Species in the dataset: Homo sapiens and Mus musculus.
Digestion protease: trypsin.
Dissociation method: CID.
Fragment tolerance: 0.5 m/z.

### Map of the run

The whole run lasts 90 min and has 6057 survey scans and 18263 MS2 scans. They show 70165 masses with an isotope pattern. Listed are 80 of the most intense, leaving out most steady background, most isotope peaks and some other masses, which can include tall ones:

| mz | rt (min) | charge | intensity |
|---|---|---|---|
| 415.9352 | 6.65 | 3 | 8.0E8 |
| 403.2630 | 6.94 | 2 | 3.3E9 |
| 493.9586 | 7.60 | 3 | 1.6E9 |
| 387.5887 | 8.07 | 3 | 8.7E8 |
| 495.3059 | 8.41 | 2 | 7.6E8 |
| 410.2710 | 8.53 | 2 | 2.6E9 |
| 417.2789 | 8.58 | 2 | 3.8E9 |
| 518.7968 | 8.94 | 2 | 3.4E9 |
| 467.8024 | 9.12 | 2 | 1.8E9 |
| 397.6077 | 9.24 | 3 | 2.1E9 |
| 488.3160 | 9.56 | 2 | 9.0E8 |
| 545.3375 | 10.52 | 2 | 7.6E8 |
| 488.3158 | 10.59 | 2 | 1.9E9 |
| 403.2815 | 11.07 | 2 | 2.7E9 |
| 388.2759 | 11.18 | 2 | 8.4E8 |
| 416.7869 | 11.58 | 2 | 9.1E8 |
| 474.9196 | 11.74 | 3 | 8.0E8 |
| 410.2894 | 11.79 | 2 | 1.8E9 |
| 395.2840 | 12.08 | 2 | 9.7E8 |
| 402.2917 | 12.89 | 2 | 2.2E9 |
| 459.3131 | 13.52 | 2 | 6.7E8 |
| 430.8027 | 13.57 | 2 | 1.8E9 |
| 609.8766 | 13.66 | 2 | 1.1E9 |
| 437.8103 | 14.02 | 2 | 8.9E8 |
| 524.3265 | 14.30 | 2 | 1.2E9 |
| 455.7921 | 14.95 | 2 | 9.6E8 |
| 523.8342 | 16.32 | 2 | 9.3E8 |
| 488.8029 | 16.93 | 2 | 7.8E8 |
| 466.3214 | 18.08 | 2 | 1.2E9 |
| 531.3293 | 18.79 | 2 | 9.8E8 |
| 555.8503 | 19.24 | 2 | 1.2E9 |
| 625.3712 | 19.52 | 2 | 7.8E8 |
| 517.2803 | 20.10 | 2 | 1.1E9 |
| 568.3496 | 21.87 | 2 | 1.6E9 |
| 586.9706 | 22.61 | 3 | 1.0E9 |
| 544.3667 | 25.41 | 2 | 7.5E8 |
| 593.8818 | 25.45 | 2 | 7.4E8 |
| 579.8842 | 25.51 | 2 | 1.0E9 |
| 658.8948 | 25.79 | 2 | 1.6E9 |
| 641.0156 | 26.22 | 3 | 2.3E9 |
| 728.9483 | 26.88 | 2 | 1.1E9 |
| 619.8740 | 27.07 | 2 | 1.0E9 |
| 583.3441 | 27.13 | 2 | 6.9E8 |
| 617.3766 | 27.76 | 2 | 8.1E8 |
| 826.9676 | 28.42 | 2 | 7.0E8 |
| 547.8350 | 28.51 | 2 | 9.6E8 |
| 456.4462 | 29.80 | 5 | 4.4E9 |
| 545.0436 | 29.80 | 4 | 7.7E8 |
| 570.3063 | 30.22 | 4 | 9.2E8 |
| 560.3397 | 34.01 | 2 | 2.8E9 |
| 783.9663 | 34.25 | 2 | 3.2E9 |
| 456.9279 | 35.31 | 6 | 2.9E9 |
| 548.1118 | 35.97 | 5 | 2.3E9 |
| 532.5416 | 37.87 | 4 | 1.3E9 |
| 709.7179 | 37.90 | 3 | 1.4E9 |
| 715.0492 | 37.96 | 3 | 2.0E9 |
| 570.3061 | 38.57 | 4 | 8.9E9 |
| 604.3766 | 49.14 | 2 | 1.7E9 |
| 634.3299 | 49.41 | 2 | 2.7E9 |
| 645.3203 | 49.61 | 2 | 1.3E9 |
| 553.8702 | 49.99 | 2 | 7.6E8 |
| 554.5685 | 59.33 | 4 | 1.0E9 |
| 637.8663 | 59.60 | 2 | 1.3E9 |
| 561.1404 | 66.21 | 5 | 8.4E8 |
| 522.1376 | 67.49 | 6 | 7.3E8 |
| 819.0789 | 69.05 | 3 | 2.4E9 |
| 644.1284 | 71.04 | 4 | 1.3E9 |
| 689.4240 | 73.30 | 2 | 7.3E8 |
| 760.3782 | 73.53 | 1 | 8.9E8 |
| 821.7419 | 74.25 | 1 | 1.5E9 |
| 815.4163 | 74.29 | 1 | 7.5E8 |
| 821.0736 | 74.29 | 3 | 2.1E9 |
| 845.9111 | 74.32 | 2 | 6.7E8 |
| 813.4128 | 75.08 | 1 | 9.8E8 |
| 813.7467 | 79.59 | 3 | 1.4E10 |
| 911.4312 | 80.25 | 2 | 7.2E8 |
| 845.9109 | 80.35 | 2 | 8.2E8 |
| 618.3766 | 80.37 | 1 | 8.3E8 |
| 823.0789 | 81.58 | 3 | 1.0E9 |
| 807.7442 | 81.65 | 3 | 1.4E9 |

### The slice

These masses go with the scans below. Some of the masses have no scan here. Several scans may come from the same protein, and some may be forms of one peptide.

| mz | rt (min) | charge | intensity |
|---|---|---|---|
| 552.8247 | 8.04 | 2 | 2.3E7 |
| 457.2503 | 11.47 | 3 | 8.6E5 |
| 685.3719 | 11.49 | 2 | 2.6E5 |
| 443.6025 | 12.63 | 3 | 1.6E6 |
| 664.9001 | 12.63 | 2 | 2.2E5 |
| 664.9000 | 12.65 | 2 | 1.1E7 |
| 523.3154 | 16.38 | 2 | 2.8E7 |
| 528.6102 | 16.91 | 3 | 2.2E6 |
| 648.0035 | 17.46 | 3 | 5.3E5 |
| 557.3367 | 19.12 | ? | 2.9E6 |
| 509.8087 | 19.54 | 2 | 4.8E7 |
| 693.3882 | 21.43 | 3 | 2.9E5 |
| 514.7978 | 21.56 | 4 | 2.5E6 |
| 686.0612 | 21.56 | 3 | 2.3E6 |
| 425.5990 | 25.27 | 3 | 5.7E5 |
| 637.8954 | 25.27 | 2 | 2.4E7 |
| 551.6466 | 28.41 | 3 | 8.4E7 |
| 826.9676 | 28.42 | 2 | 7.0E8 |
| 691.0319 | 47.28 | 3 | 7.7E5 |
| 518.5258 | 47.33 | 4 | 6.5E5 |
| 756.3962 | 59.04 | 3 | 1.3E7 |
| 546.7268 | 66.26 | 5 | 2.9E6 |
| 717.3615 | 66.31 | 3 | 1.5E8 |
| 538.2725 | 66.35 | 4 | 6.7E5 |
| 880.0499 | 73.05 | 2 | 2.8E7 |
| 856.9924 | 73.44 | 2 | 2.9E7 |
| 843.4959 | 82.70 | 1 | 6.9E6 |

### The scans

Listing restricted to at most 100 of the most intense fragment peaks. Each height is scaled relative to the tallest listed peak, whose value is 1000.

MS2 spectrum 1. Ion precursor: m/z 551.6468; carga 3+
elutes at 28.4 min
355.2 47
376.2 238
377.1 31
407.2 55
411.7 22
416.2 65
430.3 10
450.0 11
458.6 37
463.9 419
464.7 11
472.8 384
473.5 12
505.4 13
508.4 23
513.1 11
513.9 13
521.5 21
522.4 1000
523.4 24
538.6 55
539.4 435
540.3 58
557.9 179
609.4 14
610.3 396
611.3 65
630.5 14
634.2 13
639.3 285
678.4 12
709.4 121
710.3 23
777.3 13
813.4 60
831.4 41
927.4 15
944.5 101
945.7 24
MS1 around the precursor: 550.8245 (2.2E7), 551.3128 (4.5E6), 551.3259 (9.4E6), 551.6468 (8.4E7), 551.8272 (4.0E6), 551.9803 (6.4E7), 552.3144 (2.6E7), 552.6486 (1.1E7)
Suggested sequence: [TMT6plex]-EAAENSLVAYK[TMT6plex]
Conf.: 0.99
Interpreted peaks:
m/z 355.2: y4²⁺
m/z 376.2: y1
m/z 377.1: y1 M+1
m/z 407.2: b6-H2O²⁺
m/z 411.7: y5²⁺
m/z 416.2: b6²⁺
m/z 463.9: b7-H2O²⁺
m/z 472.8: b7²⁺
m/z 522.4: b8²⁺
m/z 539.4: y2
m/z 540.3: y2 M+1
m/z 557.9: b9²⁺
m/z 610.3: y3
m/z 611.3: y3 M+1
m/z 709.4: y4
m/z 710.3: y4 M+1
m/z 813.4: b6-H2O
m/z 831.4: b6
m/z 944.5: b7

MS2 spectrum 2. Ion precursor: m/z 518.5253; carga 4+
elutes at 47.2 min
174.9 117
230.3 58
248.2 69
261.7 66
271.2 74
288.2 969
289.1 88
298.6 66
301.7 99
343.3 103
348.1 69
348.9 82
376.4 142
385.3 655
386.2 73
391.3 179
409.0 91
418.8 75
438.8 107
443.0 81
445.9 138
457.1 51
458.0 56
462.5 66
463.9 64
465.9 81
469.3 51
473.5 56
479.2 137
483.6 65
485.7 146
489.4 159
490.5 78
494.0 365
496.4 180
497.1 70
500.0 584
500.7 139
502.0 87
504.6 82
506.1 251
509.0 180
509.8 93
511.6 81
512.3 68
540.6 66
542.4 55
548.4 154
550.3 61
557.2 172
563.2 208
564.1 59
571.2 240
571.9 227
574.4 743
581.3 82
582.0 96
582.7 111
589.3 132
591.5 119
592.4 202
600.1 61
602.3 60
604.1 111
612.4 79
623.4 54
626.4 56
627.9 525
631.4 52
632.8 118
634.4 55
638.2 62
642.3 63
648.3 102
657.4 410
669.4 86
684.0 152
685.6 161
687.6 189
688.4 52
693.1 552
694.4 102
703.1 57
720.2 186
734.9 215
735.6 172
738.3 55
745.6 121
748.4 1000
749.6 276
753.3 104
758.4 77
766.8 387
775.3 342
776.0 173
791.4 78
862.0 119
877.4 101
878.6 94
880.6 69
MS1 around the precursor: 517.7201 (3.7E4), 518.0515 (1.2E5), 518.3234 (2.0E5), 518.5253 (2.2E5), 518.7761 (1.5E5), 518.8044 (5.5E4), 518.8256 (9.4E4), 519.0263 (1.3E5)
Suggested sequence: [TMT6plex]-AASDIAMTELPPTHPIR and a sodium ion in place of a proton (+21.982 Da), position not fixed by the fragments
Conf.: 0.90
Interpreted peaks:
m/z 271.2: y2-NH3
m/z 288.2: y2
m/z 385.3: y3
m/z 386.2: y3 M+1
m/z 465.9: y8²⁺
m/z 500.0: y13³⁺
m/z 571.2: b9²⁺
m/z 574.4: b4
m/z 623.4: y5
m/z 627.9: b10²⁺
m/z 657.4: y11²⁺
m/z 669.4: b5-H2O
m/z 693.1: y12²⁺
m/z 720.2: y6
m/z 758.4: b6
m/z 775.3: b13²⁺

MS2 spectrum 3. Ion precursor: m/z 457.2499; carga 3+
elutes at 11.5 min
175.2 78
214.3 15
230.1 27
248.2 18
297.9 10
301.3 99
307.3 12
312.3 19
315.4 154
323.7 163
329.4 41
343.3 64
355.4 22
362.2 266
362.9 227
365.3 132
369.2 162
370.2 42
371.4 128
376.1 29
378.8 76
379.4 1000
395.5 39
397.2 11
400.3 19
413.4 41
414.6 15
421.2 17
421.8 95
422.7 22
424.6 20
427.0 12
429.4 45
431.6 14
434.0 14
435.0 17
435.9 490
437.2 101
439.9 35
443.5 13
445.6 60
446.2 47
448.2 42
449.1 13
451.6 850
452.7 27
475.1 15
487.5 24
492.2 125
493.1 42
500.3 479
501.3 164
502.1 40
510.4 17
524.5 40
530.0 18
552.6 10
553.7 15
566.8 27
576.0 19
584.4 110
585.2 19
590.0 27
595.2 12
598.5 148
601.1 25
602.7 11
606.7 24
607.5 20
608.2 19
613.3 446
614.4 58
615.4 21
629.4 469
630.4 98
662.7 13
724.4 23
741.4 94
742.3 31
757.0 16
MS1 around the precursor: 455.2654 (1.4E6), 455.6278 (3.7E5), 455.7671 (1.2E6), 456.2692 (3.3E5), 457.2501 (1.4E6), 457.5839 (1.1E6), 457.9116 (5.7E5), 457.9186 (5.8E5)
Suggested sequence: [TMT6plex]-VYHQLMGHR
Conf.: 0.99
Interpreted peaks:
m/z 175.2: y1
m/z 301.3: a1
m/z 315.4: b3²⁺
m/z 329.4: b1
m/z 369.2: y3
m/z 371.4: y6²⁺
m/z 379.4: b4²⁺
m/z 435.9: b5²⁺
m/z 439.9: y7²⁺
m/z 451.6: prec-H2O³⁺
m/z 492.2: b2 or b6-H2O²⁺
m/z 500.3: y4
m/z 598.5: b8²⁺
m/z 613.3: y5
m/z 614.4: y5 M+1
m/z 629.4: b3
m/z 630.4: b3 M+1
m/z 741.4: y6
m/z 742.3: y6 M+1

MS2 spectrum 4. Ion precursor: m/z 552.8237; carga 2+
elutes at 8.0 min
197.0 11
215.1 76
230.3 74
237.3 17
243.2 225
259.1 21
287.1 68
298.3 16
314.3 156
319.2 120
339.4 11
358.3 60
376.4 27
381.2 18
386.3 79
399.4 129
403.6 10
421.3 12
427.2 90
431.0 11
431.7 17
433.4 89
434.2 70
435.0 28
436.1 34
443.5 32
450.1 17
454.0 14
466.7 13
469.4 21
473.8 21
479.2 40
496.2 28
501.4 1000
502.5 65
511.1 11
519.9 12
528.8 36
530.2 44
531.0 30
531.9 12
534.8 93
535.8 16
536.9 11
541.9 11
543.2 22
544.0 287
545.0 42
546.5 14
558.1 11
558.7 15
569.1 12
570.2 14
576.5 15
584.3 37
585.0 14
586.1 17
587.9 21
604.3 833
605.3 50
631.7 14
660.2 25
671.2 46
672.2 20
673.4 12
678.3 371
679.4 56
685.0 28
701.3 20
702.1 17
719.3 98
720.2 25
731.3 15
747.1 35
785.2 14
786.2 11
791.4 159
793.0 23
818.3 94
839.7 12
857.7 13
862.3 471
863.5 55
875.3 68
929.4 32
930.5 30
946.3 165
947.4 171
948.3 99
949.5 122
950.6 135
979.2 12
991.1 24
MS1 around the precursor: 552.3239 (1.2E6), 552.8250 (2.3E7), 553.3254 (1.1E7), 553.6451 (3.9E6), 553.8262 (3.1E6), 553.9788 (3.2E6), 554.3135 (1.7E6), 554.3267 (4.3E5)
Suggested sequence: [TMT6plex]-GVDGNGK[TMT6plex]
Conf.: 0.95
Interpreted peaks:
m/z 287.1: b1
m/z 376.4: y1
m/z 386.3: b2
m/z 433.4: y2
m/z 501.4: b3
m/z 502.5: b3 M+1
m/z 544.0: prec-H2O²⁺
m/z 604.3: y4
m/z 605.3: y4 M+1
m/z 719.3: y5
m/z 720.2: y5 M+1
m/z 818.3: y6

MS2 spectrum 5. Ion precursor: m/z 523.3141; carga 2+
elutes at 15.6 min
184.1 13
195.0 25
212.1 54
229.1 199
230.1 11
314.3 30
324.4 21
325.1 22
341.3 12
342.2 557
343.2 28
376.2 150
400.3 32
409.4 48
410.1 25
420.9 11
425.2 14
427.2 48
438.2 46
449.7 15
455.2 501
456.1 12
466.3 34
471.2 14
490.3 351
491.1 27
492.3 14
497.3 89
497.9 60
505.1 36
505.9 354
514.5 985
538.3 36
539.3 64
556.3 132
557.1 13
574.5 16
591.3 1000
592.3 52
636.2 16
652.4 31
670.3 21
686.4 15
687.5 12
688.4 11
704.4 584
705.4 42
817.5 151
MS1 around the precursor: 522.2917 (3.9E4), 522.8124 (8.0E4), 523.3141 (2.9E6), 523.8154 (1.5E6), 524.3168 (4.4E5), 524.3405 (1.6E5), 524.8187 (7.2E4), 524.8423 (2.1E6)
Suggested sequence: NNLLTNK[TMT6plex]
Conf.: 0.99
Interpreted peaks:
m/z 212.1: b2-NH3
m/z 229.1: b2
m/z 314.3: a3
m/z 325.1: b3-NH3
m/z 342.2: b3
m/z 376.2: y1
m/z 409.4: y5²⁺
m/z 438.2: b4-NH3
m/z 455.2: b4
m/z 456.1: b4 M+1
m/z 466.3: y6²⁺
m/z 490.3: y2
m/z 491.1: y2 M+1
m/z 514.5: prec-H2O²⁺
m/z 538.3: b5-H2O
m/z 539.3: b5-NH3
m/z 556.3: b5
m/z 557.1: b5 M+1
m/z 591.3: y3
m/z 592.3: y3 M+1
m/z 652.4: b6-H2O
m/z 670.3: b6
m/z 704.4: y4
m/z 705.4: y4 M+1
m/z 817.5: y5

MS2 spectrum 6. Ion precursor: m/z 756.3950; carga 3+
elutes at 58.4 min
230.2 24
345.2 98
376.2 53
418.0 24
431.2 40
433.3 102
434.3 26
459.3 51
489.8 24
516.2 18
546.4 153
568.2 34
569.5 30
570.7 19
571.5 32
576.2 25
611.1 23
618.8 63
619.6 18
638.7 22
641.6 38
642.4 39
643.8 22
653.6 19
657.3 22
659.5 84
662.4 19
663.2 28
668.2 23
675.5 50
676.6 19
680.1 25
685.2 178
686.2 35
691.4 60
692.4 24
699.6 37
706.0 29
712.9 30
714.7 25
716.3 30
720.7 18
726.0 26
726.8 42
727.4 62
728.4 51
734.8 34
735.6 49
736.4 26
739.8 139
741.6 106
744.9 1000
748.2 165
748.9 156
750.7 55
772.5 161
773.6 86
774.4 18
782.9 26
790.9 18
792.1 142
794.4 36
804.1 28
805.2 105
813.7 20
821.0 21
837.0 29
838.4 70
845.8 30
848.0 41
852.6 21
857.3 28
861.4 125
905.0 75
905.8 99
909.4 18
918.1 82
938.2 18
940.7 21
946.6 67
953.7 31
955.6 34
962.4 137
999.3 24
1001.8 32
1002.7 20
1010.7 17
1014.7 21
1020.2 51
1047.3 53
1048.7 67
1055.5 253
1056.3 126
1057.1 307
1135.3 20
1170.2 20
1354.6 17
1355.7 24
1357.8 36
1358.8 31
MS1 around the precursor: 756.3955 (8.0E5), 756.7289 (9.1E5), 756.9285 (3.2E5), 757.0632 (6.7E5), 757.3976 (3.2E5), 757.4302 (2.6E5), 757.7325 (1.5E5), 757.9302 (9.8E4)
Suggested sequence: [TMT6plex]-DNPEATQQMNDLIIGK[TMT6plex] + a sodium ion in place of a proton (+21.982 Da) (site open)
Conf.: 0.90
Interpreted peaks:
m/z 345.2: b1
m/z 376.2: y1
m/z 431.2: a2
m/z 433.3: y2
m/z 434.3: y2 M+1
m/z 459.3: b2
m/z 546.4: y3
m/z 659.5: y4
m/z 706.0: y10²⁺
m/z 748.2: b11²⁺ or y11-NH3²⁺
m/z 772.5: y5
m/z 773.6: y5 M+1
m/z 792.1: y12²⁺
m/z 805.2: b12²⁺
m/z 861.4: b13²⁺
m/z 905.0: y14²⁺
m/z 918.1: b14²⁺
m/z 946.6: b15²⁺
m/z 962.4: y15²⁺

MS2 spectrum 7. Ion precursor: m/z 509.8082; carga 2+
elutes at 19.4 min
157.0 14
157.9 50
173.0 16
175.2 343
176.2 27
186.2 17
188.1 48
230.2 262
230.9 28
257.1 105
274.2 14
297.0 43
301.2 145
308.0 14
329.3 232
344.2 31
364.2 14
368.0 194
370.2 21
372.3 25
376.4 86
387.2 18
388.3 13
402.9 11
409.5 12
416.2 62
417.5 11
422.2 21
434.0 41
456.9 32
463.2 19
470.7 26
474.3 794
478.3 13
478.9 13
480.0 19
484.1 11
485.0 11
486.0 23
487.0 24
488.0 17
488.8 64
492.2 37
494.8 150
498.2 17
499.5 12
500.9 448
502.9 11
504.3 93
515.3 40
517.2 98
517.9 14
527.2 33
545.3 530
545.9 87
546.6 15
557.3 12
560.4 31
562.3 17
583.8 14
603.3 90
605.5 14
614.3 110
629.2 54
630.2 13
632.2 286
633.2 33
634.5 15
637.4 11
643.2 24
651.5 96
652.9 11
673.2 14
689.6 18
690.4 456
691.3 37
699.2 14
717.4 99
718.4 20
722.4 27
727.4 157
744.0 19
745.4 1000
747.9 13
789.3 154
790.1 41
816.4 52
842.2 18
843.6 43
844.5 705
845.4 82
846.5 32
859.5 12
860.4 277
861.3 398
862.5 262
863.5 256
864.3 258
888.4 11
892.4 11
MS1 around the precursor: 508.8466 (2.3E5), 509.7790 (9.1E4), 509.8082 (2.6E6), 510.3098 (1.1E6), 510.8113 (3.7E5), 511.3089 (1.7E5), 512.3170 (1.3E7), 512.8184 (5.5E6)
Suggested sequence: [TMT6plex]-VSESLVR
Conf.: 0.99
Interpreted peaks:
m/z 175.2: y1
m/z 257.1: y2-NH3
m/z 301.2: a1
m/z 329.3: b1
m/z 370.2: y3-NH3
m/z 416.2: b2
m/z 474.3: y4
m/z 500.9: prec-H2O²⁺
m/z 517.2: a3
m/z 527.2: b3-H2O
m/z 545.3: b3
m/z 603.3: y5
m/z 614.3: b4-H2O
m/z 632.2: b4
m/z 633.2: b4 M+1
m/z 690.4: y6
m/z 691.3: y6 M+1
m/z 717.4: a5
m/z 727.4: b5-H2O
m/z 745.4: b5
m/z 844.5: b6
m/z 845.4: b6 M+1

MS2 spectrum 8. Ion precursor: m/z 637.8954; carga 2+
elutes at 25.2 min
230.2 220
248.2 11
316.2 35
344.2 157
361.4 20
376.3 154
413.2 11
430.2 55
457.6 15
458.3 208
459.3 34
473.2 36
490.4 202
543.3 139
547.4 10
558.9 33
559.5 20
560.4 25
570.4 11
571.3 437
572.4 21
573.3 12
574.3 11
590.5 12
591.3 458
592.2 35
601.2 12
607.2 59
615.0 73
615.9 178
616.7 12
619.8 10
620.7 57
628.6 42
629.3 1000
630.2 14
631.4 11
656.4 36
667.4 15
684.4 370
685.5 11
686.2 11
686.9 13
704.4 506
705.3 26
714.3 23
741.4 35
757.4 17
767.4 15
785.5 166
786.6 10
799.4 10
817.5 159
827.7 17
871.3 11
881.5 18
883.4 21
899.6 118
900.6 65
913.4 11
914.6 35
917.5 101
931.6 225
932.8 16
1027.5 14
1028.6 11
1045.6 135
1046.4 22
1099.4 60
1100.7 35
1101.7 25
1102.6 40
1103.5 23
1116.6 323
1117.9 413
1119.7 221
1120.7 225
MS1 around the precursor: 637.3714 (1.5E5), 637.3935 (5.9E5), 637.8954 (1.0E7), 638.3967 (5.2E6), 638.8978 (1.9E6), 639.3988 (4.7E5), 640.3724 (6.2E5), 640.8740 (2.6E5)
Relative to scan 5, the neutral mass is about 229.16 Da heavier. The peaks in common include scan 5's y1, y2, y3, y4 and y5. Moved by the same mass: scan 5's b2 to 458.3, b3 to 571.3, b4 to 684.4, b5 to 785.5, b6 to 899.6.
Suggested sequence: [TMT6plex]-NNLLTNK[TMT6plex]
Conf.: 0.99
Interpreted peaks:
m/z 316.2: a1
m/z 344.2: b1
m/z 376.3: y1
m/z 430.2: a2
m/z 458.3: b2
m/z 459.3: b2 M+1
m/z 490.4: y2
m/z 543.3: a3
m/z 571.3: b3
m/z 572.4: b3 M+1
m/z 591.3: y3
m/z 592.2: y3 M+1
m/z 629.3: prec-H2O²⁺
m/z 656.4: a4
m/z 684.4: b4
m/z 685.5: b4 M+1
m/z 704.4: y4
m/z 705.3: y4 M+1
m/z 785.5: b5
m/z 786.6: b5 M+1
m/z 817.5: y5
m/z 899.6: b6
m/z 900.6: b6 M+1
m/z 914.6: y6-NH3
m/z 931.6: y6

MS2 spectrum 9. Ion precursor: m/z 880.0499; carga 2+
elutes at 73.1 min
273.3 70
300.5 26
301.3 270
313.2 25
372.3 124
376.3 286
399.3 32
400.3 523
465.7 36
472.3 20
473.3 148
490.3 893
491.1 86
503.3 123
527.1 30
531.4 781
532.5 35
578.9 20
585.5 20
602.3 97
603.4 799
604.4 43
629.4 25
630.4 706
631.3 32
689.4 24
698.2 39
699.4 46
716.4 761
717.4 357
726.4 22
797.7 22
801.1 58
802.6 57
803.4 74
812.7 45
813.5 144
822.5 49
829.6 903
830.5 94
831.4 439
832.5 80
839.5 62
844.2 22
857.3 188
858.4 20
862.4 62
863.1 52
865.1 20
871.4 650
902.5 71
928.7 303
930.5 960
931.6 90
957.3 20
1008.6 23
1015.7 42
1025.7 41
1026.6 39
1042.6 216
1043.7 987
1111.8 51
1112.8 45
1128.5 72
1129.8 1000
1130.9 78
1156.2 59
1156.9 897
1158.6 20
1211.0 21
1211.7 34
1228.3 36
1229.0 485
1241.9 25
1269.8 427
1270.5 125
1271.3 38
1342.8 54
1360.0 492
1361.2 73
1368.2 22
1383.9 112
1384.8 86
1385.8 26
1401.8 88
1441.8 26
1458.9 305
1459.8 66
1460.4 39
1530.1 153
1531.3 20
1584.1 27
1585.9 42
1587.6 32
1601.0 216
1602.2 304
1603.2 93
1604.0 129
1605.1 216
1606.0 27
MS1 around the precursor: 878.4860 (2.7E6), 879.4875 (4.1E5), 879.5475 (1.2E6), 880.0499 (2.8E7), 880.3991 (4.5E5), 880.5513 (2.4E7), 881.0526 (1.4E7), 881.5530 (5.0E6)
Suggested sequence: [TMT6plex]-AVMVSNVLLINK[TMT6plex]
Conf.: 0.99
Interpreted peaks:
m/z 273.3: a1
m/z 301.3: b1
m/z 372.3: a2
m/z 376.3: y1
m/z 400.3: b2
m/z 472.3: y2-H2O
m/z 473.3: y2-NH3
m/z 490.3: y2
m/z 503.3: a3
m/z 531.4: b3
m/z 532.5: b3 M+1
m/z 602.3: a4
m/z 603.4: y3
m/z 604.4: y3 M+1
m/z 630.4: b4
m/z 631.3: b4 M+1
m/z 689.4: a5
m/z 716.4: y4
m/z 813.5: b6-H2O
m/z 829.6: y5
m/z 830.5: y5 M+1
m/z 831.4: b6
m/z 832.5: b6 M+1
m/z 871.4: prec-H2O²⁺
m/z 928.7: y6
m/z 930.5: b7
m/z 931.6: b7 M+1
m/z 1015.7: a8
m/z 1042.6: y7
m/z 1043.7: b8
m/z 1111.8: y8-H2O
m/z 1129.8: y8
m/z 1130.9: y8 M+1
m/z 1211.7: y9-NH3
m/z 1229.0: y9
m/z 1241.9: a10
m/z 1269.8: b10
m/z 1342.8: y10-NH3
m/z 1360.0: y10
m/z 1383.9: b11
m/z 1384.8: b11 M+1
m/z 1458.9: y11
m/z 1459.8: y11 M+1

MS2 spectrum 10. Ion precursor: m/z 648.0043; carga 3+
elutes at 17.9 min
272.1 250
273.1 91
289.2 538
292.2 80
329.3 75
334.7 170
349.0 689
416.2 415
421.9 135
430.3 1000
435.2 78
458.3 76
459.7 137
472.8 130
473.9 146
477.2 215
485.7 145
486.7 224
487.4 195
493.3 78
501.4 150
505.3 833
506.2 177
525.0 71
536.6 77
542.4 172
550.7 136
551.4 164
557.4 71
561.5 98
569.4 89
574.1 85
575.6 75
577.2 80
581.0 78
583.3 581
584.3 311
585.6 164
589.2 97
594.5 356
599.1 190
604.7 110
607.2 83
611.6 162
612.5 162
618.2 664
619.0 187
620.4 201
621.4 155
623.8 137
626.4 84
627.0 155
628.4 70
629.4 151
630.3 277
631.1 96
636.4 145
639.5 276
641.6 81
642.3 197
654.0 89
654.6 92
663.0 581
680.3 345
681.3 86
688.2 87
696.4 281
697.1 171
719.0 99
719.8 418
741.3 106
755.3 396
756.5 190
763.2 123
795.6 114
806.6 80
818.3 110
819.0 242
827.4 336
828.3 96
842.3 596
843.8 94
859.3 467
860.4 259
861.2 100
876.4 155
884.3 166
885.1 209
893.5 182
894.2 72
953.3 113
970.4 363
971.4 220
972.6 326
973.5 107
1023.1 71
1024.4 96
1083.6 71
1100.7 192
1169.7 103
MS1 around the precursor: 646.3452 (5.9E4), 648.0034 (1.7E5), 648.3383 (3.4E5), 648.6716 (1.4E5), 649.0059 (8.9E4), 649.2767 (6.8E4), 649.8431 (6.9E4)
Suggested sequence: [TMT6plex]-THDLYIQSHISENR
Conf.: 0.99
Interpreted peaks:
m/z 289.2: y2
m/z 292.2: b3²⁺
m/z 349.0: b4²⁺
m/z 416.2: y10³⁺
m/z 421.9: y7²⁺
m/z 430.3: b5²⁺
m/z 485.7: y8²⁺
m/z 505.3: y4
m/z 506.2: y4 M+1
m/z 583.3: b3
m/z 594.5: b8²⁺
m/z 618.2: y5
m/z 619.0: y5 M+1
m/z 623.8: y10²⁺
m/z 642.3: prec-H2O³⁺
m/z 654.0: b9-H2O²⁺
m/z 663.0: b9²⁺
m/z 680.3: y11²⁺
m/z 696.4: b4
m/z 719.8: b10²⁺
m/z 755.3: y6
m/z 806.6: y13²⁺
m/z 827.4: b12²⁺
m/z 842.3: y7
m/z 859.3: b5
m/z 860.4: b5 M+1
m/z 970.4: y8
m/z 971.4: y8 M+1
m/z 972.6: b6
m/z 973.5: b6 M+1
m/z 1083.6: y9

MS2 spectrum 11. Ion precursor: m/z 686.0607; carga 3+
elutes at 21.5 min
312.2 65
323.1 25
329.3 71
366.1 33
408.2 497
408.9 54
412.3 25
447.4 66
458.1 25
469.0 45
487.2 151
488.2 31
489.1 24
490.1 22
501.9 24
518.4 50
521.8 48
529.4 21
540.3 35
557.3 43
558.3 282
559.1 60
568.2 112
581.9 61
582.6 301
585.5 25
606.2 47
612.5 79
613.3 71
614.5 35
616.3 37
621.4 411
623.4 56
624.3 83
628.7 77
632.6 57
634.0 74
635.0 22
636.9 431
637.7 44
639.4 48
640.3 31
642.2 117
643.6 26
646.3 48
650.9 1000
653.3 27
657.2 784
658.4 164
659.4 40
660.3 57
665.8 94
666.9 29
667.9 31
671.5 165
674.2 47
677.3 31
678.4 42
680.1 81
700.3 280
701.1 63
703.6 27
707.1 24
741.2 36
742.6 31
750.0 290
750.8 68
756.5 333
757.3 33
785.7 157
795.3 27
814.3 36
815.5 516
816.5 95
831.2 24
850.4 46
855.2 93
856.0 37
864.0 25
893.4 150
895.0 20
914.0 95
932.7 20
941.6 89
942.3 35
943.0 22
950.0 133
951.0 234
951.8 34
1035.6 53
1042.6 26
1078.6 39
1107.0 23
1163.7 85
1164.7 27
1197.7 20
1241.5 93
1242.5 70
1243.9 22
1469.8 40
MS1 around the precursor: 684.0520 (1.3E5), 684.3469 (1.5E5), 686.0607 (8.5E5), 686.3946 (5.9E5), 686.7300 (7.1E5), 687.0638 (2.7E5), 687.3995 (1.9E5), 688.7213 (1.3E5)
Suggested sequence: [TMT6plex]-K[TMT6plex]LDYGQHVVAGTPGR
Conf.: 0.99
Interpreted peaks:
m/z 408.2: b3²⁺
m/z 487.2: y5
m/z 488.2: y5 M+1
m/z 558.3: y6
m/z 559.1: y6 M+1
m/z 582.6: b6²⁺
m/z 621.4: y12²⁺
m/z 642.2: b7-H2O²⁺ or b7-NH3²⁺
m/z 650.9: b7²⁺
m/z 657.2: y7
m/z 658.4: y7 M+1
m/z 680.1: prec-H2O³⁺
m/z 700.3: b8²⁺ or b2
m/z 750.0: b9²⁺
m/z 756.5: y8
m/z 757.3: y8 M+1
m/z 785.7: b10²⁺
m/z 815.5: b3
m/z 816.5: b3 M+1
m/z 893.4: y9
m/z 941.6: b14²⁺
m/z 1035.6: b5
m/z 1078.6: y11
m/z 1163.7: b6
m/z 1164.7: b6 M+1
m/z 1241.5: y12
m/z 1242.5: y12 M+1
m/z 1469.8: y14

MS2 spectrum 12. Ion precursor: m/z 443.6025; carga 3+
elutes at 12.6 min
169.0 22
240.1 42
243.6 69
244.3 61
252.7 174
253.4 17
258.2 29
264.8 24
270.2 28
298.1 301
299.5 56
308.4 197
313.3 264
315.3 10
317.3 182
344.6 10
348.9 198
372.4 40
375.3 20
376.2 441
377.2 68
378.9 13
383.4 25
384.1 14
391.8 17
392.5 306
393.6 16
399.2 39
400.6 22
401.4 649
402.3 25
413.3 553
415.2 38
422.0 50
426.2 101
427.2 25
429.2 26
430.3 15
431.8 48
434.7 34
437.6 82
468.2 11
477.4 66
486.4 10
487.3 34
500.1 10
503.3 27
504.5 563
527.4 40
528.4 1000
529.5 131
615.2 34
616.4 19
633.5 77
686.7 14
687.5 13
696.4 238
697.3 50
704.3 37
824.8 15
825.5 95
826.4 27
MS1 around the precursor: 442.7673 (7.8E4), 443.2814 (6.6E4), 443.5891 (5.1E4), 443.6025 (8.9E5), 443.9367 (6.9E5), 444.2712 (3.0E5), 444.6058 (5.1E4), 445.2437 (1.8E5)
Suggested sequence: [TMT6plex]-AQVPAEQK[TMT6plex]
Conf.: 0.99
Interpreted peaks:
m/z 252.7: y2²⁺
m/z 313.3: b4²⁺
m/z 317.3: y3²⁺
m/z 348.9: b5²⁺
m/z 376.2: y1
m/z 377.2: y1 M+1
m/z 392.5: y5-H2O²⁺
m/z 401.4: y5²⁺ or a2
m/z 413.3: b6²⁺
m/z 429.2: b2
m/z 437.6: prec-H2O³⁺
m/z 477.4: b7²⁺
m/z 487.3: y2-NH3
m/z 504.5: y2
m/z 528.4: b3
m/z 529.5: b3 M+1
m/z 633.5: y3
m/z 696.4: b5
m/z 697.3: b5 M+1
m/z 704.3: y4
m/z 825.5: b6
m/z 826.4: b6 M+1

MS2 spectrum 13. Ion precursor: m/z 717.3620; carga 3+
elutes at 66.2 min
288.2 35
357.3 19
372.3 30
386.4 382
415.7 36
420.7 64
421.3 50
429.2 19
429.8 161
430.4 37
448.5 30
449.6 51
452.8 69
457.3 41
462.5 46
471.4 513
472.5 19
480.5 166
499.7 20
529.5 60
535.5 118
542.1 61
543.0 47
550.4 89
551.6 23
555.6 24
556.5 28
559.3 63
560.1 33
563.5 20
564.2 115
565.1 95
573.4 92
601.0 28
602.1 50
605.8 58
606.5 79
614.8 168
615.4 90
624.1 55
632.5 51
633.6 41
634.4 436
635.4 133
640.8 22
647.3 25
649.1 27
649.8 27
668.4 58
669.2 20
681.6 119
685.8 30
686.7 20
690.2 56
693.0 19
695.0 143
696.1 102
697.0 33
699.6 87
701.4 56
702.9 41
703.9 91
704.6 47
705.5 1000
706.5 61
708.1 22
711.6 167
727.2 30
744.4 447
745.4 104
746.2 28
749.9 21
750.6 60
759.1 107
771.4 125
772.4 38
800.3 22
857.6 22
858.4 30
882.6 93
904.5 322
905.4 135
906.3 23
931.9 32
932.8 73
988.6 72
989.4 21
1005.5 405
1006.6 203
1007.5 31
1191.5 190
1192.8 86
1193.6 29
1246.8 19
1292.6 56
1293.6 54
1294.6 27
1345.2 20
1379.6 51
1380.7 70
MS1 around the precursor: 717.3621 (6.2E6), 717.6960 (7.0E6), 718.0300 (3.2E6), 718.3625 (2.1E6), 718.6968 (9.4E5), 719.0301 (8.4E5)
Suggested sequence: [TMT6plex]-GTFVHSTWTC[Carbamidomethyl]PMEVLR
Conf.: 0.99
Interpreted peaks:
m/z 288.2: y2
m/z 386.4: b5²⁺
m/z 429.8: b6²⁺
m/z 471.4: b7-H2O²⁺
m/z 480.5: b7²⁺
m/z 564.2: b8-H2O²⁺
m/z 573.4: b8²⁺
m/z 614.8: b9-H2O²⁺
m/z 634.4: b4
m/z 635.4: b4 M+1
m/z 695.0: b10-H2O²⁺
m/z 703.9: b10²⁺
m/z 711.6: prec-H2O³⁺
m/z 744.4: y6
m/z 745.4: y6 M+1
m/z 759.1: y12²⁺
m/z 771.4: b5
m/z 772.4: b5 M+1
m/z 858.4: b6
m/z 882.6: b13²⁺
m/z 904.5: y7
m/z 905.4: y7 M+1
m/z 1005.5: y8
m/z 1006.6: y8 M+1
m/z 1191.5: y9
m/z 1246.8: b9
m/z 1292.6: y10
m/z 1293.6: y10 M+1
m/z 1379.6: y11

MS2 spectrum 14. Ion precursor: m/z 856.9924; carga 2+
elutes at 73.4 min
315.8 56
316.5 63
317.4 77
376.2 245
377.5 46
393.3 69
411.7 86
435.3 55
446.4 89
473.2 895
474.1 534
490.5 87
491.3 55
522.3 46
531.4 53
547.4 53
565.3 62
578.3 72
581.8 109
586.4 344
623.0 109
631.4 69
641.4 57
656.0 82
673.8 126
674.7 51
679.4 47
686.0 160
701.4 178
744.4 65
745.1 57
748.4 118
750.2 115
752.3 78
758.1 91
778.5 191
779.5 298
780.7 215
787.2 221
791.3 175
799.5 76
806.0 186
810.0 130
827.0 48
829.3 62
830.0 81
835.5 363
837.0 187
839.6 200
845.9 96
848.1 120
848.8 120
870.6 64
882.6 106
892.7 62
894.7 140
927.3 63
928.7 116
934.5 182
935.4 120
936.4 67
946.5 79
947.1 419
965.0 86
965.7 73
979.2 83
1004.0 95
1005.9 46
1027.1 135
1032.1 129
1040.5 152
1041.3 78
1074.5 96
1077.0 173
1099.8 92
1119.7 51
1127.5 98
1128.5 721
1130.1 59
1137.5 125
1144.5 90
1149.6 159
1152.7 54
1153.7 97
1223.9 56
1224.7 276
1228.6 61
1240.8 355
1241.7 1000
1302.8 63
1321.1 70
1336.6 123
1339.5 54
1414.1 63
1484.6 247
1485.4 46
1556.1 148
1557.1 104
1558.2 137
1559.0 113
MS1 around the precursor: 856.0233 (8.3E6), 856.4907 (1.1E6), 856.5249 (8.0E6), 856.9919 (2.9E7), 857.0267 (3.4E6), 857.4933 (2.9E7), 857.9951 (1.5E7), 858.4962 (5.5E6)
Suggested sequence: [TMT6plex]-FLSNSWYIPK[TMT6plex]
Conf.: 0.95
Interpreted peaks:
m/z 376.2: y1
m/z 473.2: y2
m/z 490.5: b2
m/z 586.4: y3
m/z 778.5: b5
m/z 848.1: prec-H2O²⁺
m/z 946.5: b6-H2O
m/z 1119.7: y7-NH3
m/z 1127.5: b7
m/z 1240.8: b8
m/z 1336.6: y9

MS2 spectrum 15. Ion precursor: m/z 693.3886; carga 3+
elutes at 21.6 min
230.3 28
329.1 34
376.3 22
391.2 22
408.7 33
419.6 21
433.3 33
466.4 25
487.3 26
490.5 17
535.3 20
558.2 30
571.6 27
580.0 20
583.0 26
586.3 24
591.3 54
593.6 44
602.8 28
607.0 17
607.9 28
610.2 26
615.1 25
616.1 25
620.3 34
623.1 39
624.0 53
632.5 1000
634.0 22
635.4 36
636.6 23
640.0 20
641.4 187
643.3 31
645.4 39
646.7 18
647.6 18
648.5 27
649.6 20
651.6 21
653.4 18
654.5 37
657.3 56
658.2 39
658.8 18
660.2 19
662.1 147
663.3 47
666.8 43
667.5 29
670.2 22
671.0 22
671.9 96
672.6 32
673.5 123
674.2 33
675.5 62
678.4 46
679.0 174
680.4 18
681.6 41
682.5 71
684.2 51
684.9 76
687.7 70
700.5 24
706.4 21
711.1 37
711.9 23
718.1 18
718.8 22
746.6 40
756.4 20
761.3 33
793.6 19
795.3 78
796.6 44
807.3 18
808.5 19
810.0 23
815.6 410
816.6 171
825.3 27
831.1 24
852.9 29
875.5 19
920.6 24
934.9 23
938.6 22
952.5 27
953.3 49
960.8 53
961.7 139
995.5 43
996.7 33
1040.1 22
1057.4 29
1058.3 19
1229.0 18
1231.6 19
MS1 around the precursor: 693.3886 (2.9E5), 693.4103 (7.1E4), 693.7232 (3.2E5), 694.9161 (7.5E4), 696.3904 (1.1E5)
Against scan 11, this peptide measures about 21.98 Da heavier. Shared peaks include that scan's y5, y6, y7 and y8. Shifted by that mass, divided by the ion's charge: that scan's b7²⁺ to 662.1.
Suggested sequence: [TMT6plex]-K[TMT6plex]LDYGQHVVAGTPGR + a sodium ion in place of a proton (+21.982 Da) (site open)
Conf.: 0.90
Interpreted peaks:
m/z 487.3: y5
m/z 558.2: y6
m/z 657.3: y7
m/z 662.1: b7²⁺
m/z 700.5: b2
m/z 756.4: y8

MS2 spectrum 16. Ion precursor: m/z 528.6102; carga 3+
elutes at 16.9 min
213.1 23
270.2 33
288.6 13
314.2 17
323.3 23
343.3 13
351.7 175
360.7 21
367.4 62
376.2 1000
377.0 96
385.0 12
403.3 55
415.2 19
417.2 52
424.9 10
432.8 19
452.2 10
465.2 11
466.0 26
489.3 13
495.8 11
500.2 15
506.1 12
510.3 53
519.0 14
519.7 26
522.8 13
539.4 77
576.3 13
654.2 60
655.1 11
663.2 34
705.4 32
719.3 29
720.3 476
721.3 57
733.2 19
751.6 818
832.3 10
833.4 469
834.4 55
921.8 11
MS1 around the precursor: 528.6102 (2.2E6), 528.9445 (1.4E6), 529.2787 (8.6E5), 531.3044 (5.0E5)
Suggested sequence: [TMT6plex]-MQSSGIPDGGHIR
Conf.: 0.99
Interpreted peaks:
m/z 351.7: b5-H2O²⁺
m/z 376.2: y7²⁺
m/z 417.2: b6²⁺
m/z 466.0: b7²⁺
m/z 654.2: y6
m/z 655.1: y6 M+1
m/z 663.2: b4
m/z 705.4: b12²⁺
m/z 720.3: b5
m/z 721.3: b5 M+1
m/z 751.6: y7
m/z 833.4: b6
m/z 834.4: b6 M+1

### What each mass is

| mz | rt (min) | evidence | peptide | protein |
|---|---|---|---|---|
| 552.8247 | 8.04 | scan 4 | [TMT6plex]-GVDGNGK[TMT6plex] | Ubr4 |
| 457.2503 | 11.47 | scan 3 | [TMT6plex]-VYHQLMGHR | Ubr4 |
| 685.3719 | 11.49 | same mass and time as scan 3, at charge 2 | [TMT6plex]-VYHQLMGHR | Ubr4 |
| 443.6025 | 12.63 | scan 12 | [TMT6plex]-AQVPAEQK[TMT6plex] | Suox |
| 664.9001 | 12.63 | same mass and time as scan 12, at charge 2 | [TMT6plex]-AQVPAEQK[TMT6plex] | Suox |
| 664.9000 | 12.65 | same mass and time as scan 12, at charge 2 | [TMT6plex]-AQVPAEQK[TMT6plex] | Suox |
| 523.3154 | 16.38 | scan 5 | NNLLTNK[TMT6plex] | Gda |
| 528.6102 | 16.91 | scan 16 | [TMT6plex]-MQSSGIPDGGHIR | Ubr4 |
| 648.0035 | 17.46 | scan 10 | [TMT6plex]-THDLYIQSHISENR | Gda |
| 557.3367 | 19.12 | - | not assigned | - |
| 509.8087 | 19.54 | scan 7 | [TMT6plex]-VSESLVR | Ubr4 |
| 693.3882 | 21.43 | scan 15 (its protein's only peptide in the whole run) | [TMT6plex]-K[TMT6plex]LDYGQHVVAGTPGR and a sodium ion in place of a proton (+21.982 Da), position not fixed by the fragments | Eif4a3 (rests on one peptide) |
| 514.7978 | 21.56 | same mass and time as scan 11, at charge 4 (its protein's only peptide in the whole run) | [TMT6plex]-K[TMT6plex]LDYGQHVVAGTPGR | Eif4a3 (rests on one peptide) |
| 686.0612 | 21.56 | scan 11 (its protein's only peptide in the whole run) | [TMT6plex]-K[TMT6plex]LDYGQHVVAGTPGR | Eif4a3 (rests on one peptide) |
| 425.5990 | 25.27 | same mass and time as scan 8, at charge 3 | [TMT6plex]-NNLLTNK[TMT6plex] | Gda |
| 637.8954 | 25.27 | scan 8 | [TMT6plex]-NNLLTNK[TMT6plex] | Gda |
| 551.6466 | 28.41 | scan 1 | [TMT6plex]-EAAENSLVAYK[TMT6plex] | Ywhae |
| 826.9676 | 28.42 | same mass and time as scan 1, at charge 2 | [TMT6plex]-EAAENSLVAYK[TMT6plex] | Ywhae |
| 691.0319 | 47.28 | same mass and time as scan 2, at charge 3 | [TMT6plex]-AASDIAMTELPPTHPIR, carrying a sodium ion in place of a proton (+21.982 Da) at an undetermined site | Ywhae |
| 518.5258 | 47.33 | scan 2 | [TMT6plex]-AASDIAMTELPPTHPIR plus a sodium ion in place of a proton (+21.982 Da), site not determined | Ywhae |
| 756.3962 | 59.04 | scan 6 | [TMT6plex]-DNPEATQQMNDLIIGK[TMT6plex] with a sodium ion in place of a proton (+21.982 Da) (unlocalised) | Ubr4 |
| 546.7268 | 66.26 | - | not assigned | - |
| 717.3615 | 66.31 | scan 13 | [TMT6plex]-GTFVHSTWTC[Carbamidomethyl]PMEVLR | Gda |
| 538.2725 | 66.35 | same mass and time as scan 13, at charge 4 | [TMT6plex]-GTFVHSTWTC[Carbamidomethyl]PMEVLR | Gda |
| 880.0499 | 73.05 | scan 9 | [TMT6plex]-AVMVSNVLLINK[TMT6plex] | Gda |
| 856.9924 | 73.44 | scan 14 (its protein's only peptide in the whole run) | [TMT6plex]-FLSNSWYIPK[TMT6plex] | Fbxo30 (rests on one peptide) |
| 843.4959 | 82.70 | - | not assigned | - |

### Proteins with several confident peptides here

- Scans 1 and 2: 2 peptides of 14-3-3 protein epsilon (Ywhae, P62259). These scans cover residues 143-170 of its 255 residues.
- Scans 3, 4, 6, 7 and 16: 5 peptides of E3 ubiquitin-protein ligase UBR4 (Ubr4, A2AN08). These scans cover residues 1750-1756, 2738-2750, 3746-3754, 3932-3947 and 4076-4082 of its 5180 residues.
- Scans 5, 8, 9, 10 and 13: 4 peptides of Guanine deaminase (Gda, Q9R111). These scans cover residues 15-30, 232-245, 268-274 and 346-357 of its 454 residues.